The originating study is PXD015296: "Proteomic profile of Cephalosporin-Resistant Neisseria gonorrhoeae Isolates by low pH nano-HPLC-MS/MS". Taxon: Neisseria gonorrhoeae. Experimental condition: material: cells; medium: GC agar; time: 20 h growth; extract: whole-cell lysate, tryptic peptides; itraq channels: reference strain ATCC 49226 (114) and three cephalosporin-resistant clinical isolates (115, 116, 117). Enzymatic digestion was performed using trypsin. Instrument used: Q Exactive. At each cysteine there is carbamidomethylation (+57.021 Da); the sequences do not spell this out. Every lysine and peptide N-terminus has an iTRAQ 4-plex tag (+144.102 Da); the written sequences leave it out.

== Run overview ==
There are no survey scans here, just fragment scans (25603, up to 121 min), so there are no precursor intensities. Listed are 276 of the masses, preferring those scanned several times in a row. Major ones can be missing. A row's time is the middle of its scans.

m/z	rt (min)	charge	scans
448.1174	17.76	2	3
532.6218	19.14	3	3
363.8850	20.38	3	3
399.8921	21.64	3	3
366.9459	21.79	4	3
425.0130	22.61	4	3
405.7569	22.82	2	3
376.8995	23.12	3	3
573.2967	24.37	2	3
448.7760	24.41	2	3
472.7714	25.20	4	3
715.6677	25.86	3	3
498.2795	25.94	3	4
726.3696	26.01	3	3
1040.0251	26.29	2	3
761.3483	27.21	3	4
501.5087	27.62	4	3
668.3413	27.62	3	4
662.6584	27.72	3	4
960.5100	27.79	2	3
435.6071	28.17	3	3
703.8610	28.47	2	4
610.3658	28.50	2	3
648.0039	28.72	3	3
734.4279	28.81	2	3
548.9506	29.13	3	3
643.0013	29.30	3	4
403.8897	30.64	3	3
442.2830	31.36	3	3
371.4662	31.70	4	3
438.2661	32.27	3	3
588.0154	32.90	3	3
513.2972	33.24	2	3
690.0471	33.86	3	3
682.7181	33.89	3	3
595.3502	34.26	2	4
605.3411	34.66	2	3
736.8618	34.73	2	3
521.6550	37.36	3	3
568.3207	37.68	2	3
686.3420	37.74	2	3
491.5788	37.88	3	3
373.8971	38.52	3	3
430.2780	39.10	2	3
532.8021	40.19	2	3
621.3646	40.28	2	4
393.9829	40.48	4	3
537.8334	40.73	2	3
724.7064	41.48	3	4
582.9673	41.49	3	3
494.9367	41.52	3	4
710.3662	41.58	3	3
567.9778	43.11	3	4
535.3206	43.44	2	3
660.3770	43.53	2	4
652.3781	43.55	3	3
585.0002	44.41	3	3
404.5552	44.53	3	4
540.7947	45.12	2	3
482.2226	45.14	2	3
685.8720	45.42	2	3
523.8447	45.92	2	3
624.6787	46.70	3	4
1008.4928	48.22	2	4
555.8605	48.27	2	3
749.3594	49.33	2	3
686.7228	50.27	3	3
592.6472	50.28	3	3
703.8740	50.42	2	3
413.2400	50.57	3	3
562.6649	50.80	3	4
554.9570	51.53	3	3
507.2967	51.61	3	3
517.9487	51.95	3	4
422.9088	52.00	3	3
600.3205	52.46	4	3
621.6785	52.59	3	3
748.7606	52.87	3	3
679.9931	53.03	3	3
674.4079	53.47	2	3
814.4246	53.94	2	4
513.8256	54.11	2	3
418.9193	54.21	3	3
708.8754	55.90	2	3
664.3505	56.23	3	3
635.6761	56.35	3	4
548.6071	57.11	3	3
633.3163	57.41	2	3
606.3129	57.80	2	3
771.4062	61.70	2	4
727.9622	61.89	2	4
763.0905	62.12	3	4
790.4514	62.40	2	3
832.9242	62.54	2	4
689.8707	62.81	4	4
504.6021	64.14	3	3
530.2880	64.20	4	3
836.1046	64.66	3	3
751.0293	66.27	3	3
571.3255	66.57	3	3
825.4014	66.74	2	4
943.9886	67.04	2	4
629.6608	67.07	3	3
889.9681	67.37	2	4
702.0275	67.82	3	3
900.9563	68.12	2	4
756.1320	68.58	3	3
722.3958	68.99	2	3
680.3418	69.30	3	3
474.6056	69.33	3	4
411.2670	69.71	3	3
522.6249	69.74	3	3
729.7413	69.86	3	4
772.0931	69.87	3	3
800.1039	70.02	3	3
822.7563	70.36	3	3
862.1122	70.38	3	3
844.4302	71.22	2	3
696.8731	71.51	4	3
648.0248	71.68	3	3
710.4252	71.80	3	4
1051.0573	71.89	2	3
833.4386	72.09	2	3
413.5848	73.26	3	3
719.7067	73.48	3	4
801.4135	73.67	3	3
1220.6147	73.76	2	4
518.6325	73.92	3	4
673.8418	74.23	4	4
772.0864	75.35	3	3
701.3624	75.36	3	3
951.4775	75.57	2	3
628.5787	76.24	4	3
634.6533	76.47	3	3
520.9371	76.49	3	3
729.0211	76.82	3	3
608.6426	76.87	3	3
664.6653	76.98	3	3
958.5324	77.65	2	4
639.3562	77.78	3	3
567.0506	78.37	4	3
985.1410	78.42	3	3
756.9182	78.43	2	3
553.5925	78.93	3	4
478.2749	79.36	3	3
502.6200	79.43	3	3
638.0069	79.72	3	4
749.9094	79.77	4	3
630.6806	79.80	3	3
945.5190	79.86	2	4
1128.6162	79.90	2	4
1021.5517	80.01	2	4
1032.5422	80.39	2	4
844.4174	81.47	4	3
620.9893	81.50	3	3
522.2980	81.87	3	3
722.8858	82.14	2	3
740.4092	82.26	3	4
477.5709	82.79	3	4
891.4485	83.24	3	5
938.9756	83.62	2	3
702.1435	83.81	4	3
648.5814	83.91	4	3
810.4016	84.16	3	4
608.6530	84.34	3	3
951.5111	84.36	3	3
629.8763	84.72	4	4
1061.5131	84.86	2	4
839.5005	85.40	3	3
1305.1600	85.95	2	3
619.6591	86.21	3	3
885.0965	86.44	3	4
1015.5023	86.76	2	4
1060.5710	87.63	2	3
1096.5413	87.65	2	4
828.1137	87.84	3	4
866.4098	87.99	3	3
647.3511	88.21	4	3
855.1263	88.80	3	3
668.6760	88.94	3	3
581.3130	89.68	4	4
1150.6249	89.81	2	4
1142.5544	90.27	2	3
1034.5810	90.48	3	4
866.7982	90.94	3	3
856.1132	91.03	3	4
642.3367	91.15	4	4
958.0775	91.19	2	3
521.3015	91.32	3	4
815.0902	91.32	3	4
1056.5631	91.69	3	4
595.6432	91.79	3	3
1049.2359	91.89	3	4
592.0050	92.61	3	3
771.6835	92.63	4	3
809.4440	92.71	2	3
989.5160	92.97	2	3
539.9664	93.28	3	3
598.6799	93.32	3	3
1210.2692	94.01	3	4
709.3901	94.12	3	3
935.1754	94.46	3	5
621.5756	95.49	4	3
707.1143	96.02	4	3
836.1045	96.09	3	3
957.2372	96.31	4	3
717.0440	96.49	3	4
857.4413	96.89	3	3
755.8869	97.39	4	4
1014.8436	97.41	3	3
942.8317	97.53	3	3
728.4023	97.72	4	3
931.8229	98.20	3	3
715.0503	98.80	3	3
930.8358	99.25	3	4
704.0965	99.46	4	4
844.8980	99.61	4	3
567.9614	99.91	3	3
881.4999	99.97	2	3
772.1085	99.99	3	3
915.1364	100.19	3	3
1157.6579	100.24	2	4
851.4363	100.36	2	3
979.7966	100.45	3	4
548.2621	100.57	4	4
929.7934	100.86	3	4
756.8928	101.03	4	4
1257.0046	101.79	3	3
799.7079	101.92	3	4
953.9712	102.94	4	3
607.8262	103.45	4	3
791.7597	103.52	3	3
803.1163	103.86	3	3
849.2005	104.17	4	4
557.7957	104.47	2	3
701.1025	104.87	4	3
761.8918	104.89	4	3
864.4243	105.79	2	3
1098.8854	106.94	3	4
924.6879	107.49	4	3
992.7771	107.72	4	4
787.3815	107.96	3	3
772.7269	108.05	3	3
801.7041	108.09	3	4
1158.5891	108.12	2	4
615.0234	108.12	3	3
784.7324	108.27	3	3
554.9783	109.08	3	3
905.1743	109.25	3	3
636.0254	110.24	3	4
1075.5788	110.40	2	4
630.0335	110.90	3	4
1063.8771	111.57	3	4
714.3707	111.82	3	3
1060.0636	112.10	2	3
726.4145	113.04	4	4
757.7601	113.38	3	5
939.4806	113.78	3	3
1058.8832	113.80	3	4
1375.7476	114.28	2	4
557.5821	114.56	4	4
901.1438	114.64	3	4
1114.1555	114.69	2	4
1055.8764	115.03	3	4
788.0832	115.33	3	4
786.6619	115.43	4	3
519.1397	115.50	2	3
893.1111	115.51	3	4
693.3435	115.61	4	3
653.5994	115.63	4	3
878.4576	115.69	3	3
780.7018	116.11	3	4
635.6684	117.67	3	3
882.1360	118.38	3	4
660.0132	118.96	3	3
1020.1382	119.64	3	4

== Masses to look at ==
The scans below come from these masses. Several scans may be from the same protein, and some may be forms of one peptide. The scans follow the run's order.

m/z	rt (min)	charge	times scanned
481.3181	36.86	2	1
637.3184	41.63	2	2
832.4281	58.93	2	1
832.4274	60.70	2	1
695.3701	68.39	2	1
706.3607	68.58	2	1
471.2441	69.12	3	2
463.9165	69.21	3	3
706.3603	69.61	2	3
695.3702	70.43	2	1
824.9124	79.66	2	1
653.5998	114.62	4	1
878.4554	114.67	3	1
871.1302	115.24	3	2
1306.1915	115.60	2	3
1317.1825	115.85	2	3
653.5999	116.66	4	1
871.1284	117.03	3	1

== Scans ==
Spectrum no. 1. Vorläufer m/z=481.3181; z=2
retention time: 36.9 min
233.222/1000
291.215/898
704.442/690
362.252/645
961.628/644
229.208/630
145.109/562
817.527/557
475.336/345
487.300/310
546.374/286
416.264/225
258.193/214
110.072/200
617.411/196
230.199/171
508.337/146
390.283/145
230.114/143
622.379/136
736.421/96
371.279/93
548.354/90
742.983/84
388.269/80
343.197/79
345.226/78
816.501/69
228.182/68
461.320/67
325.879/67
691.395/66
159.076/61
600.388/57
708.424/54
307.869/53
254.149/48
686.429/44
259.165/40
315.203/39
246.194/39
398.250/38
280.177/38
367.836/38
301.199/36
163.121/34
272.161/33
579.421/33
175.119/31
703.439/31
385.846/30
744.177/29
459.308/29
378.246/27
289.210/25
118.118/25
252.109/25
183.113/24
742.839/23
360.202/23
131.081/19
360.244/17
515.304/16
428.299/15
ID: ISAALAK
Assignment confidence: high, 99%
Annotated peaks:
* 131.081 = internal-SA-CO
* 145.109 = tag ion
* 159.076 = internal-SA
* 230.114 = internal-SAA
* 230.199 = a1
* 258.193 = b1
* 291.215 = y1
* 343.197 = internal-SAAL
* 345.226 = b2
* 362.252 = y2
* 388.269 = a3
* 398.250 = b3-H2O
* 416.264 = b3
* 459.308 = a4
* 475.336 = y3
* 487.300 = b4
* 546.374 = y4
* 600.388 = b5
* 617.411 = y5
* 686.429 = y6-H2O
* 704.442 = y6
* 961.628 = precursor

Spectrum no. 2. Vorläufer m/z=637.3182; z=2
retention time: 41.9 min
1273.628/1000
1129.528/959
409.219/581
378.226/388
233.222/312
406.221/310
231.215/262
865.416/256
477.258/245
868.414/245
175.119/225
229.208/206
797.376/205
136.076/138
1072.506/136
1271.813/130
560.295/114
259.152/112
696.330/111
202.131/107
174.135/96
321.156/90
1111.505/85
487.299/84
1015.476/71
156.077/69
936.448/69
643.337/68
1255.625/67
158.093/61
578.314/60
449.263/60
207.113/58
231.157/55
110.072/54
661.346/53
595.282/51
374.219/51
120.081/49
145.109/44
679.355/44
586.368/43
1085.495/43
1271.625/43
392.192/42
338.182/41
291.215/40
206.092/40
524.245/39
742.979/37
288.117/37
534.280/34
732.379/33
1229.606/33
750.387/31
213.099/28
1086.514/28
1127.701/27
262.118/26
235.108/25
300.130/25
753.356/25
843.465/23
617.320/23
ID: GGFATTADAYR
Assignment confidence: high, 99%
Annotated peaks:
* 120.081 = imm. F
* 136.076 = imm. Y
* 145.109 = tag ion
* 158.093 = y1-NH3
* 174.135 = a1
* 175.119 = y1
* 202.131 = b1
* 207.113 = internal-AY-CO
* 231.157 = a2
* 235.108 = internal-AY
* 259.152 = b2
* 288.117 = internal-TAD
* 321.156 = y2-NH3
* 338.182 = y2
* 378.226 = a3
* 392.192 = y3-NH3
* 406.221 = b3
* 409.219 = y3
* 449.263 = a4
* 477.258 = b4
* 524.245 = y4
* 560.295 = b5-H2O
* 595.282 = y5
* 661.346 = b6-H2O
* 679.355 = b6
* 696.330 = y6
* 732.379 = b7-H2O
* 750.387 = b7
* 797.376 = y7
* 865.416 = b8
* 868.414 = y8
* 936.448 = b9
* 1015.476 = y9
* 1072.506 = y10
* 1273.628 = precursor

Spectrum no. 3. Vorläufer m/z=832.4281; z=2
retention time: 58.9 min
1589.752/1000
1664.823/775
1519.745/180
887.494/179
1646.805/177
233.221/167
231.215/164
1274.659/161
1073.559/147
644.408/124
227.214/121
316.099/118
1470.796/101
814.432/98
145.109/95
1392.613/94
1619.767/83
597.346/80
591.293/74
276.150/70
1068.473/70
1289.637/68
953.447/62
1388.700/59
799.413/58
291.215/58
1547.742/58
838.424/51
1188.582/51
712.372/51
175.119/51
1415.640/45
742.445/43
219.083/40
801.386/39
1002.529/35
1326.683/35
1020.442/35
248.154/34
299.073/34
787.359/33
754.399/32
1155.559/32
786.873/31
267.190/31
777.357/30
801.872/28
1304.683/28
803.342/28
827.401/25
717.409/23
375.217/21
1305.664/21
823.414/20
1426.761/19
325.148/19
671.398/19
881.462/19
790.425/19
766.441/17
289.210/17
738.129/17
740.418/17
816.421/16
ID: MVTDADGADISVAVR
Assignment confidence: high, 99%
Annotated peaks:
* 145.109 = tag ion
* 175.119 = y1
* 248.154 = a1
* 276.150 = b1
* 375.217 = b2
* 591.293 = b4
* 644.408 = y6
* 777.357 = b6
* 823.414 = precursor-H2O^2
* 887.494 = y9
* 1002.529 = y10
* 1020.442 = b9
* 1073.559 = y11
* 1188.582 = y12
* 1289.637 = y13
* 1388.700 = y14

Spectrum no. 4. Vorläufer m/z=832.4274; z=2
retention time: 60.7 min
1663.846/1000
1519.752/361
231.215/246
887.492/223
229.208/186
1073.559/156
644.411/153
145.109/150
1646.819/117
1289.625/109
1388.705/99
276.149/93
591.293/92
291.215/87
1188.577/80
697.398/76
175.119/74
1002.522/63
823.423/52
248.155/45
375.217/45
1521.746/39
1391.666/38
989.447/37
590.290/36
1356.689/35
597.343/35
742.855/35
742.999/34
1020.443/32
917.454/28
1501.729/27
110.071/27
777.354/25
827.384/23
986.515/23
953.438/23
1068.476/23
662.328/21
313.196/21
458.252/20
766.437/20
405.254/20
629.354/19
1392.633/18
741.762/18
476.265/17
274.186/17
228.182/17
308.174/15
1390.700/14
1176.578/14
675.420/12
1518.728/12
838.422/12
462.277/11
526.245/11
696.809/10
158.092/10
Same precursor as scan 3, but 2 min later. Recurring here: scan 3's y1, y6, y9, y10, y11, y12, y13 and y14.
ID: MVTDADGADISVAVR
Assignment confidence: high, 99%
Annotated peaks:
* 145.109 = tag ion
* 158.092 = y1-NH3
* 175.119 = y1
* 248.155 = a1
* 274.186 = y2
* 276.149 = b1
* 375.217 = b2
* 458.252 = b3-H2O
* 476.265 = b3
* 591.293 = b4
* 644.411 = y6
* 662.328 = b5
* 777.354 = b6
* 823.423 = precursor-H2O^2
* 887.492 = y9
* 1002.522 = y10
* 1020.443 = b9
* 1073.559 = y11
* 1188.577 = y12
* 1289.625 = y13
* 1388.705 = y14
* 1663.846 = precursor

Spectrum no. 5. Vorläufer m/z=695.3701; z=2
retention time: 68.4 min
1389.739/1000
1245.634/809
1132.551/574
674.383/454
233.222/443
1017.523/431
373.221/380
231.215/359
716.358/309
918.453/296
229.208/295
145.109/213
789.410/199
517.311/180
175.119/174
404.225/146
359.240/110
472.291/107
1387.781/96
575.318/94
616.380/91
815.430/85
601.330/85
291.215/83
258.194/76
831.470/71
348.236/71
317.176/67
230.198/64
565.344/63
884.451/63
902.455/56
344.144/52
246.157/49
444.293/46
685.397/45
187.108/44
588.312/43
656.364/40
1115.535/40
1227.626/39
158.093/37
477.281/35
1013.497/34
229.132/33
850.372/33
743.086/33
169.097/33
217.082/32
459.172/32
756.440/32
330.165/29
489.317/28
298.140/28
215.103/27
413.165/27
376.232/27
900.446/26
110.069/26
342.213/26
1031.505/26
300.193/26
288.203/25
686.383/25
ID: LDVEDVSELAR
Assignment confidence: high, 99%
Annotated peaks:
* 145.109 = tag ion
* 158.093 = y1-NH3
* 169.097 = internal-VS-H2O
* 175.119 = y1
* 187.108 = internal-VS
* 215.103 = internal-DV
* 217.082 = internal-SE
* 229.132 = y2-NH3
* 230.198 = a1
* 246.157 = y2
* 258.194 = b1
* 330.165 = internal-SEL
* 342.213 = y3-NH3
* 344.144 = internal-DVE
* 359.240 = y3
* 373.221 = b2
* 444.293 = a3
* 459.172 = internal-DVED
* 472.291 = b3
* 575.318 = y5
* 601.330 = b4
* 674.383 = y6
* 716.358 = b5
* 789.410 = y7
* 815.430 = b6
* 884.451 = b7-H2O
* 900.446 = y8-H2O
* 902.455 = b7
* 918.453 = y8
* 1013.497 = b8-H2O
* 1017.523 = y9
* 1031.505 = b8
* 1132.551 = y10
* 1389.739 = precursor

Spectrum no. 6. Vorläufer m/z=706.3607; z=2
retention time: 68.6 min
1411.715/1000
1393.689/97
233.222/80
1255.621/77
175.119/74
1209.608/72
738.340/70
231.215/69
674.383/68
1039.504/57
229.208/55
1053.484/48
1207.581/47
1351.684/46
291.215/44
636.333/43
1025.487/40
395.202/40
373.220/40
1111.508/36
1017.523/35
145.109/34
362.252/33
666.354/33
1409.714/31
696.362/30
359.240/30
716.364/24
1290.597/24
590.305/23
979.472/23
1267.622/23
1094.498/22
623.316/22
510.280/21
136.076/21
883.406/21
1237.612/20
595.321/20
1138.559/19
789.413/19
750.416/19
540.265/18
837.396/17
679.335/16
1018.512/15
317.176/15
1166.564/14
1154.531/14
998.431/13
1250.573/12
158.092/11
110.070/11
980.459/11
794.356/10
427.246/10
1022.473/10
Against scan 5, the neutral mass is about 21.98 Da heavier. Shared peaks include that scan's b2, y1, y3, y6 and y7. Shifted by that mass: scan 5's b4 to 623.316, b5 to 738.340, b8 to 1053.484, y9 to 1039.504, y10 to 1154.531.
ID: LDVEDVSELAR with a sodium ion in place of a proton (+21.982 Da); the site is not settled
Assignment confidence: fairly high, 90%
Annotated peaks:
* 145.109 = tag ion
* 158.092 = y1-NH3
* 175.119 = y1
* 359.240 = y3
* 373.220 = b2
* 595.321 = a4
* 623.316 = b4
* 674.383 = y6
* 738.340 = b5
* 789.413 = y7
* 1022.473 = y9-NH3
* 1025.487 = a8
* 1039.504 = y9
* 1053.484 = b8
* 1154.531 = y10
* 1166.564 = b9
* 1209.608 = a10
* 1237.612 = b10
* 1411.715 = precursor

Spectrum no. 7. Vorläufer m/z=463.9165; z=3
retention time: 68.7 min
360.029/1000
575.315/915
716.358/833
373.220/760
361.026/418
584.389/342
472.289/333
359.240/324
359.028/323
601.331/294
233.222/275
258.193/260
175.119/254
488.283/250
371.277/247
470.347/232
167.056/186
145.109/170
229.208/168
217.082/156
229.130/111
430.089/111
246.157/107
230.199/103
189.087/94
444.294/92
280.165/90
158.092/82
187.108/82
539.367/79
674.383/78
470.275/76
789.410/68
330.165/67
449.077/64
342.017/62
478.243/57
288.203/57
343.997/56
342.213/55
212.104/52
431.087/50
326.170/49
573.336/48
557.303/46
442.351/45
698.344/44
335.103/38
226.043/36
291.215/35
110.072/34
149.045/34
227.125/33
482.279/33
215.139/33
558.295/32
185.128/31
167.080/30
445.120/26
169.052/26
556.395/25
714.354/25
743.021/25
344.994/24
Same neutral mass as scan 5, in a different charge state and at about the same time. Shared peaks include scan 5's b4, b5, y1, y2, y3, y5, y6 and y7.
ID: LDVEDVSELAR
Assignment confidence: high, 99%
Annotated peaks:
* 145.109 = tag ion
* 158.092 = y1-NH3
* 175.119 = y1
* 185.128 = internal-LA
* 187.108 = internal-VS
* 189.087 = internal-SE-CO
* 217.082 = internal-SE
* 229.130 = y2-NH3
* 230.199 = a1
* 246.157 = y2
* 258.193 = b1
* 330.165 = internal-SEL
* 342.213 = y3-NH3
* 359.240 = y3
* 373.220 = b2
* 444.294 = a3
* 470.275 = y4-H2O
* 472.289 = b3
* 488.283 = y4
* 557.303 = y5-H2O
* 573.336 = a4
* 575.315 = y5
* 601.331 = b4
* 674.383 = y6
* 698.344 = b5-H2O
* 716.358 = b5
* 789.410 = y7

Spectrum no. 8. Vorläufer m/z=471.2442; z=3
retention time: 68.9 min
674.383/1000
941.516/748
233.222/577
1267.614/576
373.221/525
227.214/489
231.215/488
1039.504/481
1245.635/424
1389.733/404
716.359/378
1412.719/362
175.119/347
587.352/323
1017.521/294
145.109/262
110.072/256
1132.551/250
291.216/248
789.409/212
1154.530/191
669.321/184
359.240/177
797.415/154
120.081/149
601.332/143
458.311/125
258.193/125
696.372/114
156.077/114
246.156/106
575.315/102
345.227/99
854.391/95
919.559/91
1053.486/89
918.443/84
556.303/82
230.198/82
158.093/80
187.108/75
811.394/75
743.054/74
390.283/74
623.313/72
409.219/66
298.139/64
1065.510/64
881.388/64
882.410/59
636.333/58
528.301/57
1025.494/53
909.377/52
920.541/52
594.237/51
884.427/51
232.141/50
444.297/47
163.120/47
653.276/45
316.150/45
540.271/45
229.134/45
The same neutral mass as scan 6, in a different charge state and at about the same time. A modification may sit on another residue here, which would move the fragments between the two sites. The peaks in common include that scan's b2, b8, y1, y3, y6, y9 and y10.
ID: LDVEDVSELAR plus a sodium ion in place of a proton (+21.982 Da), site not determined
Assignment confidence: fairly high, 90%
Annotated peaks:
* 145.109 = tag ion
* 158.093 = y1-NH3
* 175.119 = y1
* 230.198 = a1
* 246.156 = y2
* 258.193 = b1
* 298.139 = internal-VSE-H2O
* 316.150 = internal-VSE
* 345.227 = a2
* 359.240 = y3
* 373.221 = b2
* 444.297 = a3
* 575.315 = y5
* 601.332 = b4
* 674.383 = y6
* 811.394 = y7
* 1025.494 = a8
* 1039.504 = y9
* 1053.486 = b8
* 1154.530 = y10

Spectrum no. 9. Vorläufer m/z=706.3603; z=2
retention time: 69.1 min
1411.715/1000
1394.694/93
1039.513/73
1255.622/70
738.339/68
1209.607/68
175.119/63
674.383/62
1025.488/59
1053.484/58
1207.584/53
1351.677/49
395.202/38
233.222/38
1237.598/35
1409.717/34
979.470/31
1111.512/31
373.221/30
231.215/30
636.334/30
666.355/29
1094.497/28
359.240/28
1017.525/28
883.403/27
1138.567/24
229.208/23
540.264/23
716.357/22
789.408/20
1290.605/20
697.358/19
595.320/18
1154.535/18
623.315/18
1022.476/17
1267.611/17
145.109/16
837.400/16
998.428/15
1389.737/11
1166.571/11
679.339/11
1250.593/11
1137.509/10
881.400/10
The same precursor as scan 6. Recurring here: scan 6's b9, b10, y1, y3, y6, y7, y9 and y10.
ID: LDVEDVSELAR + a sodium ion in place of a proton (+21.982 Da) (site open)
Assignment confidence: fairly high, 90%
Annotated peaks:
* 145.109 = tag ion
* 175.119 = y1
* 359.240 = y3
* 373.221 = b2
* 395.202 = y7^2
* 595.320 = a4
* 623.315 = b4
* 674.383 = y6
* 697.358 = precursor-H2O^2
* 738.339 = b5
* 789.408 = y7
* 837.400 = b6
* 1022.476 = y9-NH3
* 1025.488 = a8
* 1039.513 = y9
* 1053.484 = b8
* 1137.509 = y10-NH3
* 1138.567 = a9
* 1154.535 = y10
* 1166.571 = b9
* 1209.607 = a10
* 1237.598 = b10
* 1411.715 = precursor

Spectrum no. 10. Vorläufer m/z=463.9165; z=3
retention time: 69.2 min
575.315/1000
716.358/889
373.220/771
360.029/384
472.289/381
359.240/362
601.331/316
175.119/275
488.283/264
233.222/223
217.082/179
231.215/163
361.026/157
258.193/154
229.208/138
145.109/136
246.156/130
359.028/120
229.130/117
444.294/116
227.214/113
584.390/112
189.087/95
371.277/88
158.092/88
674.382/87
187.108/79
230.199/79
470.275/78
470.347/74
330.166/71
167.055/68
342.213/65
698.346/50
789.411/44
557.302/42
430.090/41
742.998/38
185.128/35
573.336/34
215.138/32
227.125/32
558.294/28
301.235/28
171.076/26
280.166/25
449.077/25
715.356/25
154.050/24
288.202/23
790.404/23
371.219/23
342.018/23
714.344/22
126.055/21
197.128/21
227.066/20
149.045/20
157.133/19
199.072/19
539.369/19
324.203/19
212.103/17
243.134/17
Same precursor as scan 7. Shared peaks include that scan's b5, y1, y2, y3, y4, y5, y6 and y7.
ID: LDVEDVSELAR
Assignment confidence: high, 99%
Annotated peaks:
* 145.109 = tag ion
* 157.133 = internal-LA-CO
* 158.092 = y1-NH3
* 175.119 = y1
* 185.128 = internal-LA
* 187.108 = internal-VS
* 189.087 = internal-SE-CO
* 199.072 = internal-SE-H2O
* 215.138 = internal-EL-CO
* 217.082 = internal-SE
* 229.130 = y2-NH3
* 230.199 = a1
* 243.134 = internal-EL
* 246.156 = y2
* 258.193 = b1
* 330.166 = internal-SEL
* 342.213 = y3-NH3
* 359.240 = y3
* 373.220 = b2
* 444.294 = a3
* 470.275 = y4-H2O
* 472.289 = b3
* 488.283 = y4
* 557.302 = y5-H2O
* 558.294 = y5-NH3
* 573.336 = a4
* 575.315 = y5
* 601.331 = b4
* 674.382 = y6
* 698.346 = b5-H2O
* 716.358 = b5
* 789.411 = y7

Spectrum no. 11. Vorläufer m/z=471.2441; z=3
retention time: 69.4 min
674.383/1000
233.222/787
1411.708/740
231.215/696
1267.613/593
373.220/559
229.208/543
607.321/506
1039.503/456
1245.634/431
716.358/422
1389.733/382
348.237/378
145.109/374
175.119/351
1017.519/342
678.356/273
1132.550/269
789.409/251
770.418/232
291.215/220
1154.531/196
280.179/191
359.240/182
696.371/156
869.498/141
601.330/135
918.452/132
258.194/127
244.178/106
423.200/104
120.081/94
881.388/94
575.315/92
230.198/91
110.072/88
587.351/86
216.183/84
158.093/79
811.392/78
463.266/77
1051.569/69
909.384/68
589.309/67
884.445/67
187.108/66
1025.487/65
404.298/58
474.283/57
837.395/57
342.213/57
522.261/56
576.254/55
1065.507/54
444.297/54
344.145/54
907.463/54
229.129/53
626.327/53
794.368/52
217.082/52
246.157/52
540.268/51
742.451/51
ID: not identified

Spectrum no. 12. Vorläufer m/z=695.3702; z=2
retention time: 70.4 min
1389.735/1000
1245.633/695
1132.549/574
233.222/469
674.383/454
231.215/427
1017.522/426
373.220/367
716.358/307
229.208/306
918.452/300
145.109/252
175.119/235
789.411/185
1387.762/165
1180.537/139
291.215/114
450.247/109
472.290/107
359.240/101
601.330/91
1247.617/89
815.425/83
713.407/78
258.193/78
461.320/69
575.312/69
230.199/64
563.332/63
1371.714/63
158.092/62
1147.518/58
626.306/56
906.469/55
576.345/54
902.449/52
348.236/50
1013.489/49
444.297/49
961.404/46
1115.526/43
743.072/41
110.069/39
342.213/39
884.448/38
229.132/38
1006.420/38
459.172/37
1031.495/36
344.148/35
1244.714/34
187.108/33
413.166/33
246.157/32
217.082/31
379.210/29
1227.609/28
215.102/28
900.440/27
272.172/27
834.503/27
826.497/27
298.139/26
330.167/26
The same precursor as scan 5, but 2 min later. The peaks in common include scan 5's y2, y3, y5, y6, y7, y8, y9 and y10.
ID: LDVEDVSELAR
Assignment confidence: high, 99%
Annotated peaks:
* 145.109 = tag ion
* 158.092 = y1-NH3
* 175.119 = y1
* 187.108 = internal-VS
* 215.102 = internal-DV
* 217.082 = internal-SE
* 229.132 = y2-NH3
* 230.199 = a1
* 246.157 = y2
* 258.193 = b1
* 330.167 = internal-SEL
* 342.213 = y3-NH3
* 344.148 = internal-DVE
* 359.240 = y3
* 373.220 = b2
* 444.297 = a3
* 459.172 = internal-DVED
* 472.290 = b3
* 575.312 = y5
* 601.330 = b4
* 674.383 = y6
* 716.358 = b5
* 789.411 = y7
* 815.425 = b6
* 884.448 = b7-H2O
* 900.440 = y8-H2O
* 918.452 = y8
* 1013.489 = b8-H2O
* 1017.522 = y9
* 1031.495 = b8
* 1115.526 = y10-NH3
* 1132.549 = y10
* 1389.735 = precursor

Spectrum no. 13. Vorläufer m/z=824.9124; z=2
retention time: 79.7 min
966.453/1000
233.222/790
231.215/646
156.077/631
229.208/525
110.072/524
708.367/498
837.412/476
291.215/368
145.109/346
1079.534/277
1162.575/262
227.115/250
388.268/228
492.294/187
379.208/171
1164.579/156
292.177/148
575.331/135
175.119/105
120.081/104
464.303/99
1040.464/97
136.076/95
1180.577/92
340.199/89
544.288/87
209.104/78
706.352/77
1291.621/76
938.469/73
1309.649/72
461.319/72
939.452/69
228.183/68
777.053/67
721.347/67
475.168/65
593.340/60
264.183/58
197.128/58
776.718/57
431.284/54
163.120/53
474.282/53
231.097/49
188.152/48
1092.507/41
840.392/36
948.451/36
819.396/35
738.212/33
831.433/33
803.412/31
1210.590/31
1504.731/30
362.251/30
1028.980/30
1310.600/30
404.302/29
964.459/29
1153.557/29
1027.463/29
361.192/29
ID: FSITDEEITELAH
Assignment confidence: high, 99%
Annotated peaks:
* 110.072 = imm. H
* 120.081 = imm. F
* 145.109 = tag ion
* 156.077 = y1
* 209.104 = y2-H2O
* 227.115 = y2
* 231.097 = internal-TE
* 264.183 = a1
* 292.177 = b1
* 340.199 = y3
* 379.208 = b2
* 464.303 = a3
* 474.282 = b3-H2O
* 475.168 = internal-TDEE
* 492.294 = b3
* 575.331 = b4-H2O
* 593.340 = b4
* 708.367 = b5
* 819.396 = b6-H2O
* 837.412 = b6
* 948.451 = b7-H2O
* 966.453 = b7
* 1079.534 = b8
* 1162.575 = b9-H2O
* 1180.577 = b9
* 1291.621 = b10-H2O

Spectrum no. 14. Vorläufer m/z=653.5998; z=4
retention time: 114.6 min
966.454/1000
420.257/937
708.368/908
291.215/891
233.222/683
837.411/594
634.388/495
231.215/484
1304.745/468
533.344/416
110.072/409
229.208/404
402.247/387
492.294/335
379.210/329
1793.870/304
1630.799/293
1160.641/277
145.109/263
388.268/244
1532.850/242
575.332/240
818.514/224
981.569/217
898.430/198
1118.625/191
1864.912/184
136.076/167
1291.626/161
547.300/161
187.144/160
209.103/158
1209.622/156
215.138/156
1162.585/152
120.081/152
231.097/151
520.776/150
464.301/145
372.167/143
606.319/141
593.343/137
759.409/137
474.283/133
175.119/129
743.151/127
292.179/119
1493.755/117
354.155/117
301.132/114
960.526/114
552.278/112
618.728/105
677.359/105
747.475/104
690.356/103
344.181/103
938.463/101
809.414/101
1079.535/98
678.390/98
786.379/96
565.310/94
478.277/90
Compared with scan 13, the neutral mass is about 962.56 Da heavier. The peaks in common include that scan's b1, b2, b3, b4, b5, b6, b7 and b8. Shifted by that mass: scan 13's y1 to 1118.625 (y8 here).
ID: FSITDEEITELAHYALTIEK
Assignment confidence: high, 99%
Annotated peaks:
* 110.072 = imm. H
* 120.081 = imm. F
* 136.076 = imm. Y
* 145.109 = tag ion
* 187.144 = internal-IT-CO
* 209.103 = internal-AH
* 215.138 = internal-IT
* 231.097 = internal-TE
* 291.215 = y1
* 292.179 = b1
* 301.132 = internal-HY
* 344.181 = internal-EIT
* 372.167 = internal-AHY
* 379.210 = b2
* 402.247 = y2-H2O
* 420.257 = y2
* 464.301 = a3
* 474.283 = b3-H2O
* 492.294 = b3
* 533.344 = y3
* 575.332 = b4-H2O
* 593.343 = b4
* 634.388 = y4
* 690.356 = b5-H2O
* 708.368 = b5
* 747.475 = y5
* 809.414 = a6
* 818.514 = y6
* 837.411 = b6
* 938.463 = a7
* 966.454 = b7
* 981.569 = y7
* 1079.535 = b8
* 1118.625 = y8
* 1162.585 = b9-H2O
* 1291.626 = b10-H2O
* 1493.755 = b12
* 1532.850 = y12
* 1630.799 = b13
* 1793.870 = b14
* 1864.912 = b15

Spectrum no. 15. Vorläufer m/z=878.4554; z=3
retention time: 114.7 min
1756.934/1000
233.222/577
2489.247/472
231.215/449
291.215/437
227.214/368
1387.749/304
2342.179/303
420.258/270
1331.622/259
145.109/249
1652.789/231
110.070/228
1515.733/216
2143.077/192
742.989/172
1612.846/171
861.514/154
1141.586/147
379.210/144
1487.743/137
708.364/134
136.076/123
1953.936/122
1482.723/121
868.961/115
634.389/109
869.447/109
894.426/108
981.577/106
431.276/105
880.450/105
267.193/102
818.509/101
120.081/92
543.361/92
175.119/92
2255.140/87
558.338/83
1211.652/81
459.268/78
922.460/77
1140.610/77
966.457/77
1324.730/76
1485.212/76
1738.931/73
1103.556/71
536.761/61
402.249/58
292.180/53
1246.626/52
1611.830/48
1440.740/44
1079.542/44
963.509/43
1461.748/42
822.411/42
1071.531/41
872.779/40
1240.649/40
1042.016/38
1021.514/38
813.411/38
Compared with scan 14, this peptide measures about 21.97 Da heavier. Shared peaks include scan 14's b5, b7, b8, y1, y2, y4, y6 and y7. Moved by the same mass: scan 14's b12 to 1515.733, b13 to 1652.789.
ID: FSITDEEITELAHYALTIEK with a sodium ion in place of a proton (+21.982 Da) (unlocalised)
Assignment confidence: fairly high, 90%
Annotated peaks:
* 110.070 = imm. H
* 120.081 = imm. F
* 136.076 = imm. Y
* 145.109 = tag ion
* 291.215 = y1
* 292.180 = b1
* 379.210 = b2
* 402.249 = y2-H2O
* 420.258 = y2
* 634.389 = y4
* 708.364 = b5
* 818.509 = y6
* 872.779 = precursor-NH3^3
* 963.509 = y15^2
* 966.457 = b7
* 981.577 = y7
* 1042.016 = b17-H2O^2
* 1071.531 = y17^2
* 1079.542 = b8
* 1331.622 = b10
* 1487.743 = a12
* 1515.733 = b12
* 1652.789 = b13
* 2255.140 = y18
* 2342.179 = y19

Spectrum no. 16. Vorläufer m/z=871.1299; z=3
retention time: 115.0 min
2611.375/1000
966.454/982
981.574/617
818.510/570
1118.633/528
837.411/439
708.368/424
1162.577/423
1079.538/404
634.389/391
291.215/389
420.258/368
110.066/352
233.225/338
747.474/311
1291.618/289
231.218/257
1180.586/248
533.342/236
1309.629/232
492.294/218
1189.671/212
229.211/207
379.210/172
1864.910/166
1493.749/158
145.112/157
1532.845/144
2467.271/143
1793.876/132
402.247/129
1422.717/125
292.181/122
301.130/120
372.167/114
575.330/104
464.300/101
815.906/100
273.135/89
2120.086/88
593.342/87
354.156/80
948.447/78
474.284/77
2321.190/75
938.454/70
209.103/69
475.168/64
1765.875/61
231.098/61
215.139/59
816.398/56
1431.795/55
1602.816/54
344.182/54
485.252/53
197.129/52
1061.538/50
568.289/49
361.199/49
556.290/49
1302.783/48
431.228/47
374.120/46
Same neutral mass as scan 14, in a different charge state and at about the same time. The peaks in common include scan 14's y2, y3, y4, y5, y6, y7, y8 and y12.
ID: FSITDEEITELAHYALTIEK
Assignment confidence: high, 99%
Annotated peaks:
* 197.129 = internal-IT-H2O
* 209.103 = internal-AH
* 215.139 = internal-IT
* 231.098 = internal-TE
* 273.135 = internal-HY-CO
* 291.215 = y1
* 292.181 = b1
* 301.130 = internal-HY
* 344.182 = internal-EIT
* 361.199 = b2-H2O
* 372.167 = internal-AHY
* 374.120 = internal-DEE
* 379.210 = b2
* 402.247 = y2-H2O
* 420.258 = y2
* 464.300 = a3
* 474.284 = b3-H2O
* 475.168 = internal-TDEE
* 485.252 = internal-LAHY
* 492.294 = b3
* 533.342 = y3
* 575.330 = b4-H2O
* 593.342 = b4
* 634.389 = y4
* 708.368 = b5
* 747.474 = y5
* 815.906 = b13^2
* 818.510 = y6
* 837.411 = b6
* 938.454 = a7
* 948.447 = b7-H2O
* 966.454 = b7
* 981.574 = y7
* 1079.538 = b8
* 1118.633 = y8
* 1162.577 = b9-H2O
* 1180.586 = b9
* 1189.671 = y9
* 1291.618 = b10-H2O
* 1309.629 = b10
* 1422.717 = b11
* 1431.795 = y11
* 1493.749 = b12
* 1532.845 = y12
* 1765.875 = a14
* 1793.876 = b14
* 1864.910 = b15
* 2120.086 = y17
* 2611.375 = precursor

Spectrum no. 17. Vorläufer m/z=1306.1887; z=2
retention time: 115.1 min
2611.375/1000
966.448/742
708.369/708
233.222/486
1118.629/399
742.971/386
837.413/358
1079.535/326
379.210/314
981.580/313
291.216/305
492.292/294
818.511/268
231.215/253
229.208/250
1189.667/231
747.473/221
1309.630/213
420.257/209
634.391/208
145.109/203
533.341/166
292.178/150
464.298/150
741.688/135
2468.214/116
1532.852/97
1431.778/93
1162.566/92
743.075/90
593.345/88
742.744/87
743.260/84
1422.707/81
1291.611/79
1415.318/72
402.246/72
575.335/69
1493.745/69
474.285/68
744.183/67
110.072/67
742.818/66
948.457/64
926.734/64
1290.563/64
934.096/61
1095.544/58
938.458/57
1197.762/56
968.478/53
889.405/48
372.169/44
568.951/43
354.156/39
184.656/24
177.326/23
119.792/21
Same neutral mass as scan 16, in a different charge state and at about the same time. The peaks in common include that scan's y4, y5, y6, y7, y8, y9, y11 and y12.
ID: FSITDEEITELAHYALTIEK
Assignment confidence: high, 99%
Annotated peaks:
* 110.072 = imm. H
* 145.109 = tag ion
* 291.216 = y1
* 292.178 = b1
* 372.169 = internal-AHY
* 379.210 = b2
* 402.246 = y2-H2O
* 420.257 = y2
* 464.298 = a3
* 474.285 = b3-H2O
* 492.292 = b3
* 533.341 = y3
* 575.335 = b4-H2O
* 593.345 = b4
* 634.391 = y4
* 708.369 = b5
* 747.473 = y5
* 818.511 = y6
* 837.413 = b6
* 938.458 = a7
* 948.457 = b7-H2O
* 966.448 = b7
* 981.580 = y7
* 1079.535 = b8
* 1118.629 = y8
* 1162.566 = b9-H2O
* 1189.667 = y9
* 1291.611 = b10-H2O
* 1309.630 = b10
* 1422.707 = b11
* 1431.778 = y11
* 1493.745 = b12
* 1532.852 = y12
* 2611.375 = precursor

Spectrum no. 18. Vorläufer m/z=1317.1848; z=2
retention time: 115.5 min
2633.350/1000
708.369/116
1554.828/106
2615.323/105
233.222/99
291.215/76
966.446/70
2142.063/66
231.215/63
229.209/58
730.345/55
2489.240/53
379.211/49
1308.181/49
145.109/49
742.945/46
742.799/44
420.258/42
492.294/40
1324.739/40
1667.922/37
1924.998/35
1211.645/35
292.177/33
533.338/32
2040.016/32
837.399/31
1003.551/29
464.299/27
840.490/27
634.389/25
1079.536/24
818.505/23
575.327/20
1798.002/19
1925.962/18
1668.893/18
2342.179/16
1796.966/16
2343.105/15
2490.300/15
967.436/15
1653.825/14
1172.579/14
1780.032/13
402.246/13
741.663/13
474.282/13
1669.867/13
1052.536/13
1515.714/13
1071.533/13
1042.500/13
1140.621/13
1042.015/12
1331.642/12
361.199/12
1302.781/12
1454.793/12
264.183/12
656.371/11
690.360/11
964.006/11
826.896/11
ID: not identified

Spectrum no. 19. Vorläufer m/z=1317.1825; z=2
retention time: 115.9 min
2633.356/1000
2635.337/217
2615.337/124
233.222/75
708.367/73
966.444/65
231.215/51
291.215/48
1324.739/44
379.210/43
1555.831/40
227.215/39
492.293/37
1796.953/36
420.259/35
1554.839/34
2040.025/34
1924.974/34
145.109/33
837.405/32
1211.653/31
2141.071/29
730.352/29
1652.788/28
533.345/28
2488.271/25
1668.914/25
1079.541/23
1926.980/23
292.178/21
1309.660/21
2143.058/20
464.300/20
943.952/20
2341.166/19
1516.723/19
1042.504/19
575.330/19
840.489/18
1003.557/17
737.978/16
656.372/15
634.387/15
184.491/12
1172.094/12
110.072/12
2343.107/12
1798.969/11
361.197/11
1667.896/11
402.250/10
ID: unidentified

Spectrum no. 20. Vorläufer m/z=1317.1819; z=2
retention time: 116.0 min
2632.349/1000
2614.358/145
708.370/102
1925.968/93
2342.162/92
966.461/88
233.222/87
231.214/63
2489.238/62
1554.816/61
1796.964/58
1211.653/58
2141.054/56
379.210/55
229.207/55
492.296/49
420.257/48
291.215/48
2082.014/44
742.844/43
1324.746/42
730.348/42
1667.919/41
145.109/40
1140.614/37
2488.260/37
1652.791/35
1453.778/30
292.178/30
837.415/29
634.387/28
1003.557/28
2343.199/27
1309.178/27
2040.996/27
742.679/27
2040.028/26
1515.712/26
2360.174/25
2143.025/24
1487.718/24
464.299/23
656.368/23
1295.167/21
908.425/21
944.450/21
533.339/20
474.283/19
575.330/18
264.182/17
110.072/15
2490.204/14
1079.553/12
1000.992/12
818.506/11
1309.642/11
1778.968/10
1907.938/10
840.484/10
ID: not identified

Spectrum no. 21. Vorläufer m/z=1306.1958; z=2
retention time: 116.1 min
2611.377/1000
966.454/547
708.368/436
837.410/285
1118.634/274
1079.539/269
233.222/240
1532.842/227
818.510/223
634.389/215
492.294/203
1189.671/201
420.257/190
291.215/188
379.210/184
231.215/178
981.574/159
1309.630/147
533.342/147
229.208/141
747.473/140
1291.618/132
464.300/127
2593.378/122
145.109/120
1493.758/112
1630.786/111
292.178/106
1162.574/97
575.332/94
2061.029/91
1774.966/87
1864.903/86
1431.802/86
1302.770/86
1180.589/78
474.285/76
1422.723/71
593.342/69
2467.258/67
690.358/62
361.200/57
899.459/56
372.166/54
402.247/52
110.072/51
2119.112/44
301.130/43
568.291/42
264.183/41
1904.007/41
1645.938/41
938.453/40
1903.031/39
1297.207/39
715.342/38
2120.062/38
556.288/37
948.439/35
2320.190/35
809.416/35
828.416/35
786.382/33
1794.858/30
Same neutral mass as scan 14, in a different charge state. Shared peaks include scan 14's y2, y3, y4, y5, y6, y7, y8 and y12.
ID: FSITDEEITELAHYALTIEK
Assignment confidence: high, 99%
Annotated peaks:
* 110.072 = imm. H
* 145.109 = tag ion
* 264.183 = a1
* 291.215 = y1
* 292.178 = b1
* 301.130 = internal-HY
* 361.200 = b2-H2O
* 372.166 = internal-AHY
* 379.210 = b2
* 402.247 = y2-H2O
* 420.257 = y2
* 464.300 = a3
* 474.285 = b3-H2O
* 492.294 = b3
* 533.342 = y3
* 575.332 = b4-H2O
* 593.342 = b4
* 634.389 = y4
* 690.358 = b5-H2O
* 708.368 = b5
* 747.473 = y5
* 809.416 = a6
* 818.510 = y6
* 837.410 = b6
* 938.453 = a7
* 948.439 = b7-H2O
* 966.454 = b7
* 981.574 = y7
* 1079.539 = b8
* 1118.634 = y8
* 1162.574 = b9-H2O
* 1180.589 = b9
* 1189.671 = y9
* 1291.618 = b10-H2O
* 1309.630 = b10
* 1422.723 = b11
* 1431.802 = y11
* 1493.758 = b12
* 1532.842 = y12
* 1645.938 = y13
* 1774.966 = y14
* 1864.903 = b15
* 1904.007 = y15
* 2061.029 = b17-H2O
* 2320.190 = y19
* 2611.377 = precursor

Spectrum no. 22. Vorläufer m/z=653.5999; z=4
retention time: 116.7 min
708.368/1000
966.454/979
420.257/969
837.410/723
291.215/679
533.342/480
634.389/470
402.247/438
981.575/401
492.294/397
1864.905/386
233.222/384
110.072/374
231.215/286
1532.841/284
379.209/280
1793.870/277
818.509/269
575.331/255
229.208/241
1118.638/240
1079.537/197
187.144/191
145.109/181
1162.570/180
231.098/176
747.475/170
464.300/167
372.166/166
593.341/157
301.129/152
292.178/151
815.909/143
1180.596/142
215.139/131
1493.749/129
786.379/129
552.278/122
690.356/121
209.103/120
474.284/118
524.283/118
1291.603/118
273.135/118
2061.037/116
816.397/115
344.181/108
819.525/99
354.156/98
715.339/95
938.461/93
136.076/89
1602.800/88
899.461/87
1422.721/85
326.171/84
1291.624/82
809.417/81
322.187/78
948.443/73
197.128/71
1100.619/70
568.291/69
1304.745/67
The same precursor as scan 14, but 2 min later. The peaks in common include that scan's y2, y3, y4, y5, y6, y7, y8 and y12.
ID: FSITDEEITELAHYALTIEK
Assignment confidence: high, 99%
Annotated peaks:
* 110.072 = imm. H
* 136.076 = imm. Y
* 145.109 = tag ion
* 187.144 = internal-IT-CO
* 197.128 = internal-IT-H2O
* 209.103 = internal-AH
* 215.139 = internal-IT
* 231.098 = internal-TE
* 273.135 = internal-HY-CO
* 291.215 = y1
* 292.178 = b1
* 301.129 = internal-HY
* 322.187 = internal-LAH
* 326.171 = internal-EIT-H2O
* 344.181 = internal-EIT
* 372.166 = internal-AHY
* 379.209 = b2
* 402.247 = y2-H2O
* 420.257 = y2
* 464.300 = a3
* 474.284 = b3-H2O
* 492.294 = b3
* 533.342 = y3
* 575.331 = b4-H2O
* 593.341 = b4
* 634.389 = y4
* 690.356 = b5-H2O
* 708.368 = b5
* 747.475 = y5
* 809.417 = a6
* 815.909 = b13^2
* 818.509 = y6
* 837.410 = b6
* 938.461 = a7
* 948.443 = b7-H2O
* 966.454 = b7
* 981.575 = y7
* 1079.537 = b8
* 1100.619 = y8-H2O
* 1118.638 = y8
* 1162.570 = b9-H2O
* 1180.596 = b9
* 1291.624 = b10-H2O
* 1422.721 = b11
* 1493.749 = b12
* 1532.841 = y12
* 1793.870 = b14
* 1864.905 = b15
* 2061.037 = b17-H2O

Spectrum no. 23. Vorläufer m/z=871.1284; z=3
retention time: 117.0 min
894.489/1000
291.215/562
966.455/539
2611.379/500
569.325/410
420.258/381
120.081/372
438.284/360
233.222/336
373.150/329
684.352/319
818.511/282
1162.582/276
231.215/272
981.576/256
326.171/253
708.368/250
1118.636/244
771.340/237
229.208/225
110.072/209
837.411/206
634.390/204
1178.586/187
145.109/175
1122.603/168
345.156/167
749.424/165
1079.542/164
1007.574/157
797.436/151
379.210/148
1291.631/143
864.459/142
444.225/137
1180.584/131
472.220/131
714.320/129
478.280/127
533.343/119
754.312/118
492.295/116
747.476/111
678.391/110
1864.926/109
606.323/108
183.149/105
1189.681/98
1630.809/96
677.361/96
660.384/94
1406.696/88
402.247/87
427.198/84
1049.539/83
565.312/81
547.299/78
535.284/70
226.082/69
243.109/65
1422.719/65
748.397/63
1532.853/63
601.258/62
Same neutral mass as scan 17, in a different charge state, but 2 min later. Shared peaks include scan 17's y3, y4, y5, y6, y7, y8, y9 and y12.
ID: FSITDEEITELAHYALTIEK
Assignment confidence: high, 99%
Annotated peaks:
* 110.072 = imm. H
* 120.081 = imm. F
* 145.109 = tag ion
* 291.215 = y1
* 379.210 = b2
* 402.247 = y2-H2O
* 420.258 = y2
* 492.295 = b3
* 533.343 = y3
* 634.390 = y4
* 708.368 = b5
* 747.476 = y5
* 818.511 = y6
* 837.411 = b6
* 966.455 = b7
* 981.576 = y7
* 1079.542 = b8
* 1118.636 = y8
* 1162.582 = b9-H2O
* 1180.584 = b9
* 1189.681 = y9
* 1291.631 = b10-H2O
* 1422.719 = b11
* 1532.853 = y12
* 1630.809 = b13
* 1864.926 = b15
* 2611.379 = precursor

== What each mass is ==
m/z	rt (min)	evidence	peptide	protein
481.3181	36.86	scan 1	ISAALAK	ppsA
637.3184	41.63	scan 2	GGFATTADAYR	ppsA
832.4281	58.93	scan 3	MVTDADGADISVAVR	ppsA
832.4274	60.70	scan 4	MVTDADGADISVAVR	ppsA
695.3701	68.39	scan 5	LDVEDVSELAR	ppsA
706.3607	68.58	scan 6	LDVEDVSELAR, carrying a sodium ion in place of a proton (+21.982 Da) at an undetermined site	ppsA
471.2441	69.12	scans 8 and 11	LDVEDVSELAR + a sodium ion in place of a proton (+21.982 Da) (site open)	ppsA
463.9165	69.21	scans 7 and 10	LDVEDVSELAR	ppsA
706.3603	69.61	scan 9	LDVEDVSELAR, carrying a sodium ion in place of a proton (+21.982 Da) at an undetermined site	ppsA
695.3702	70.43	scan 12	LDVEDVSELAR	ppsA
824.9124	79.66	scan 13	FSITDEEITELAH	ppsA
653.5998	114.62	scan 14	FSITDEEITELAHYALTIEK	ppsA
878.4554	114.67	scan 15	FSITDEEITELAHYALTIEK with a sodium ion in place of a proton (+21.982 Da) (unlocalised)	ppsA
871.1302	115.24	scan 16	FSITDEEITELAHYALTIEK	ppsA
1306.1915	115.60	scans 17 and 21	FSITDEEITELAHYALTIEK	ppsA
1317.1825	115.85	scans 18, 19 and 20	not assigned	-
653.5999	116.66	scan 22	FSITDEEITELAHYALTIEK	ppsA
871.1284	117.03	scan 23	FSITDEEITELAHYALTIEK	ppsA

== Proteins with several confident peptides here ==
- Scans 1, 2, 3, 4, 5, 6, 7, 8, 9, 10, 12, 13, 14, 15, 16, 17, 21, 22 and 23: 6 peptides of Phosphoenolpyruvate synthase (ppsA, A0AB74ECK9). These scans cover residues 43-53, 65-82, 111-125 and 290-309 of its 794 residues.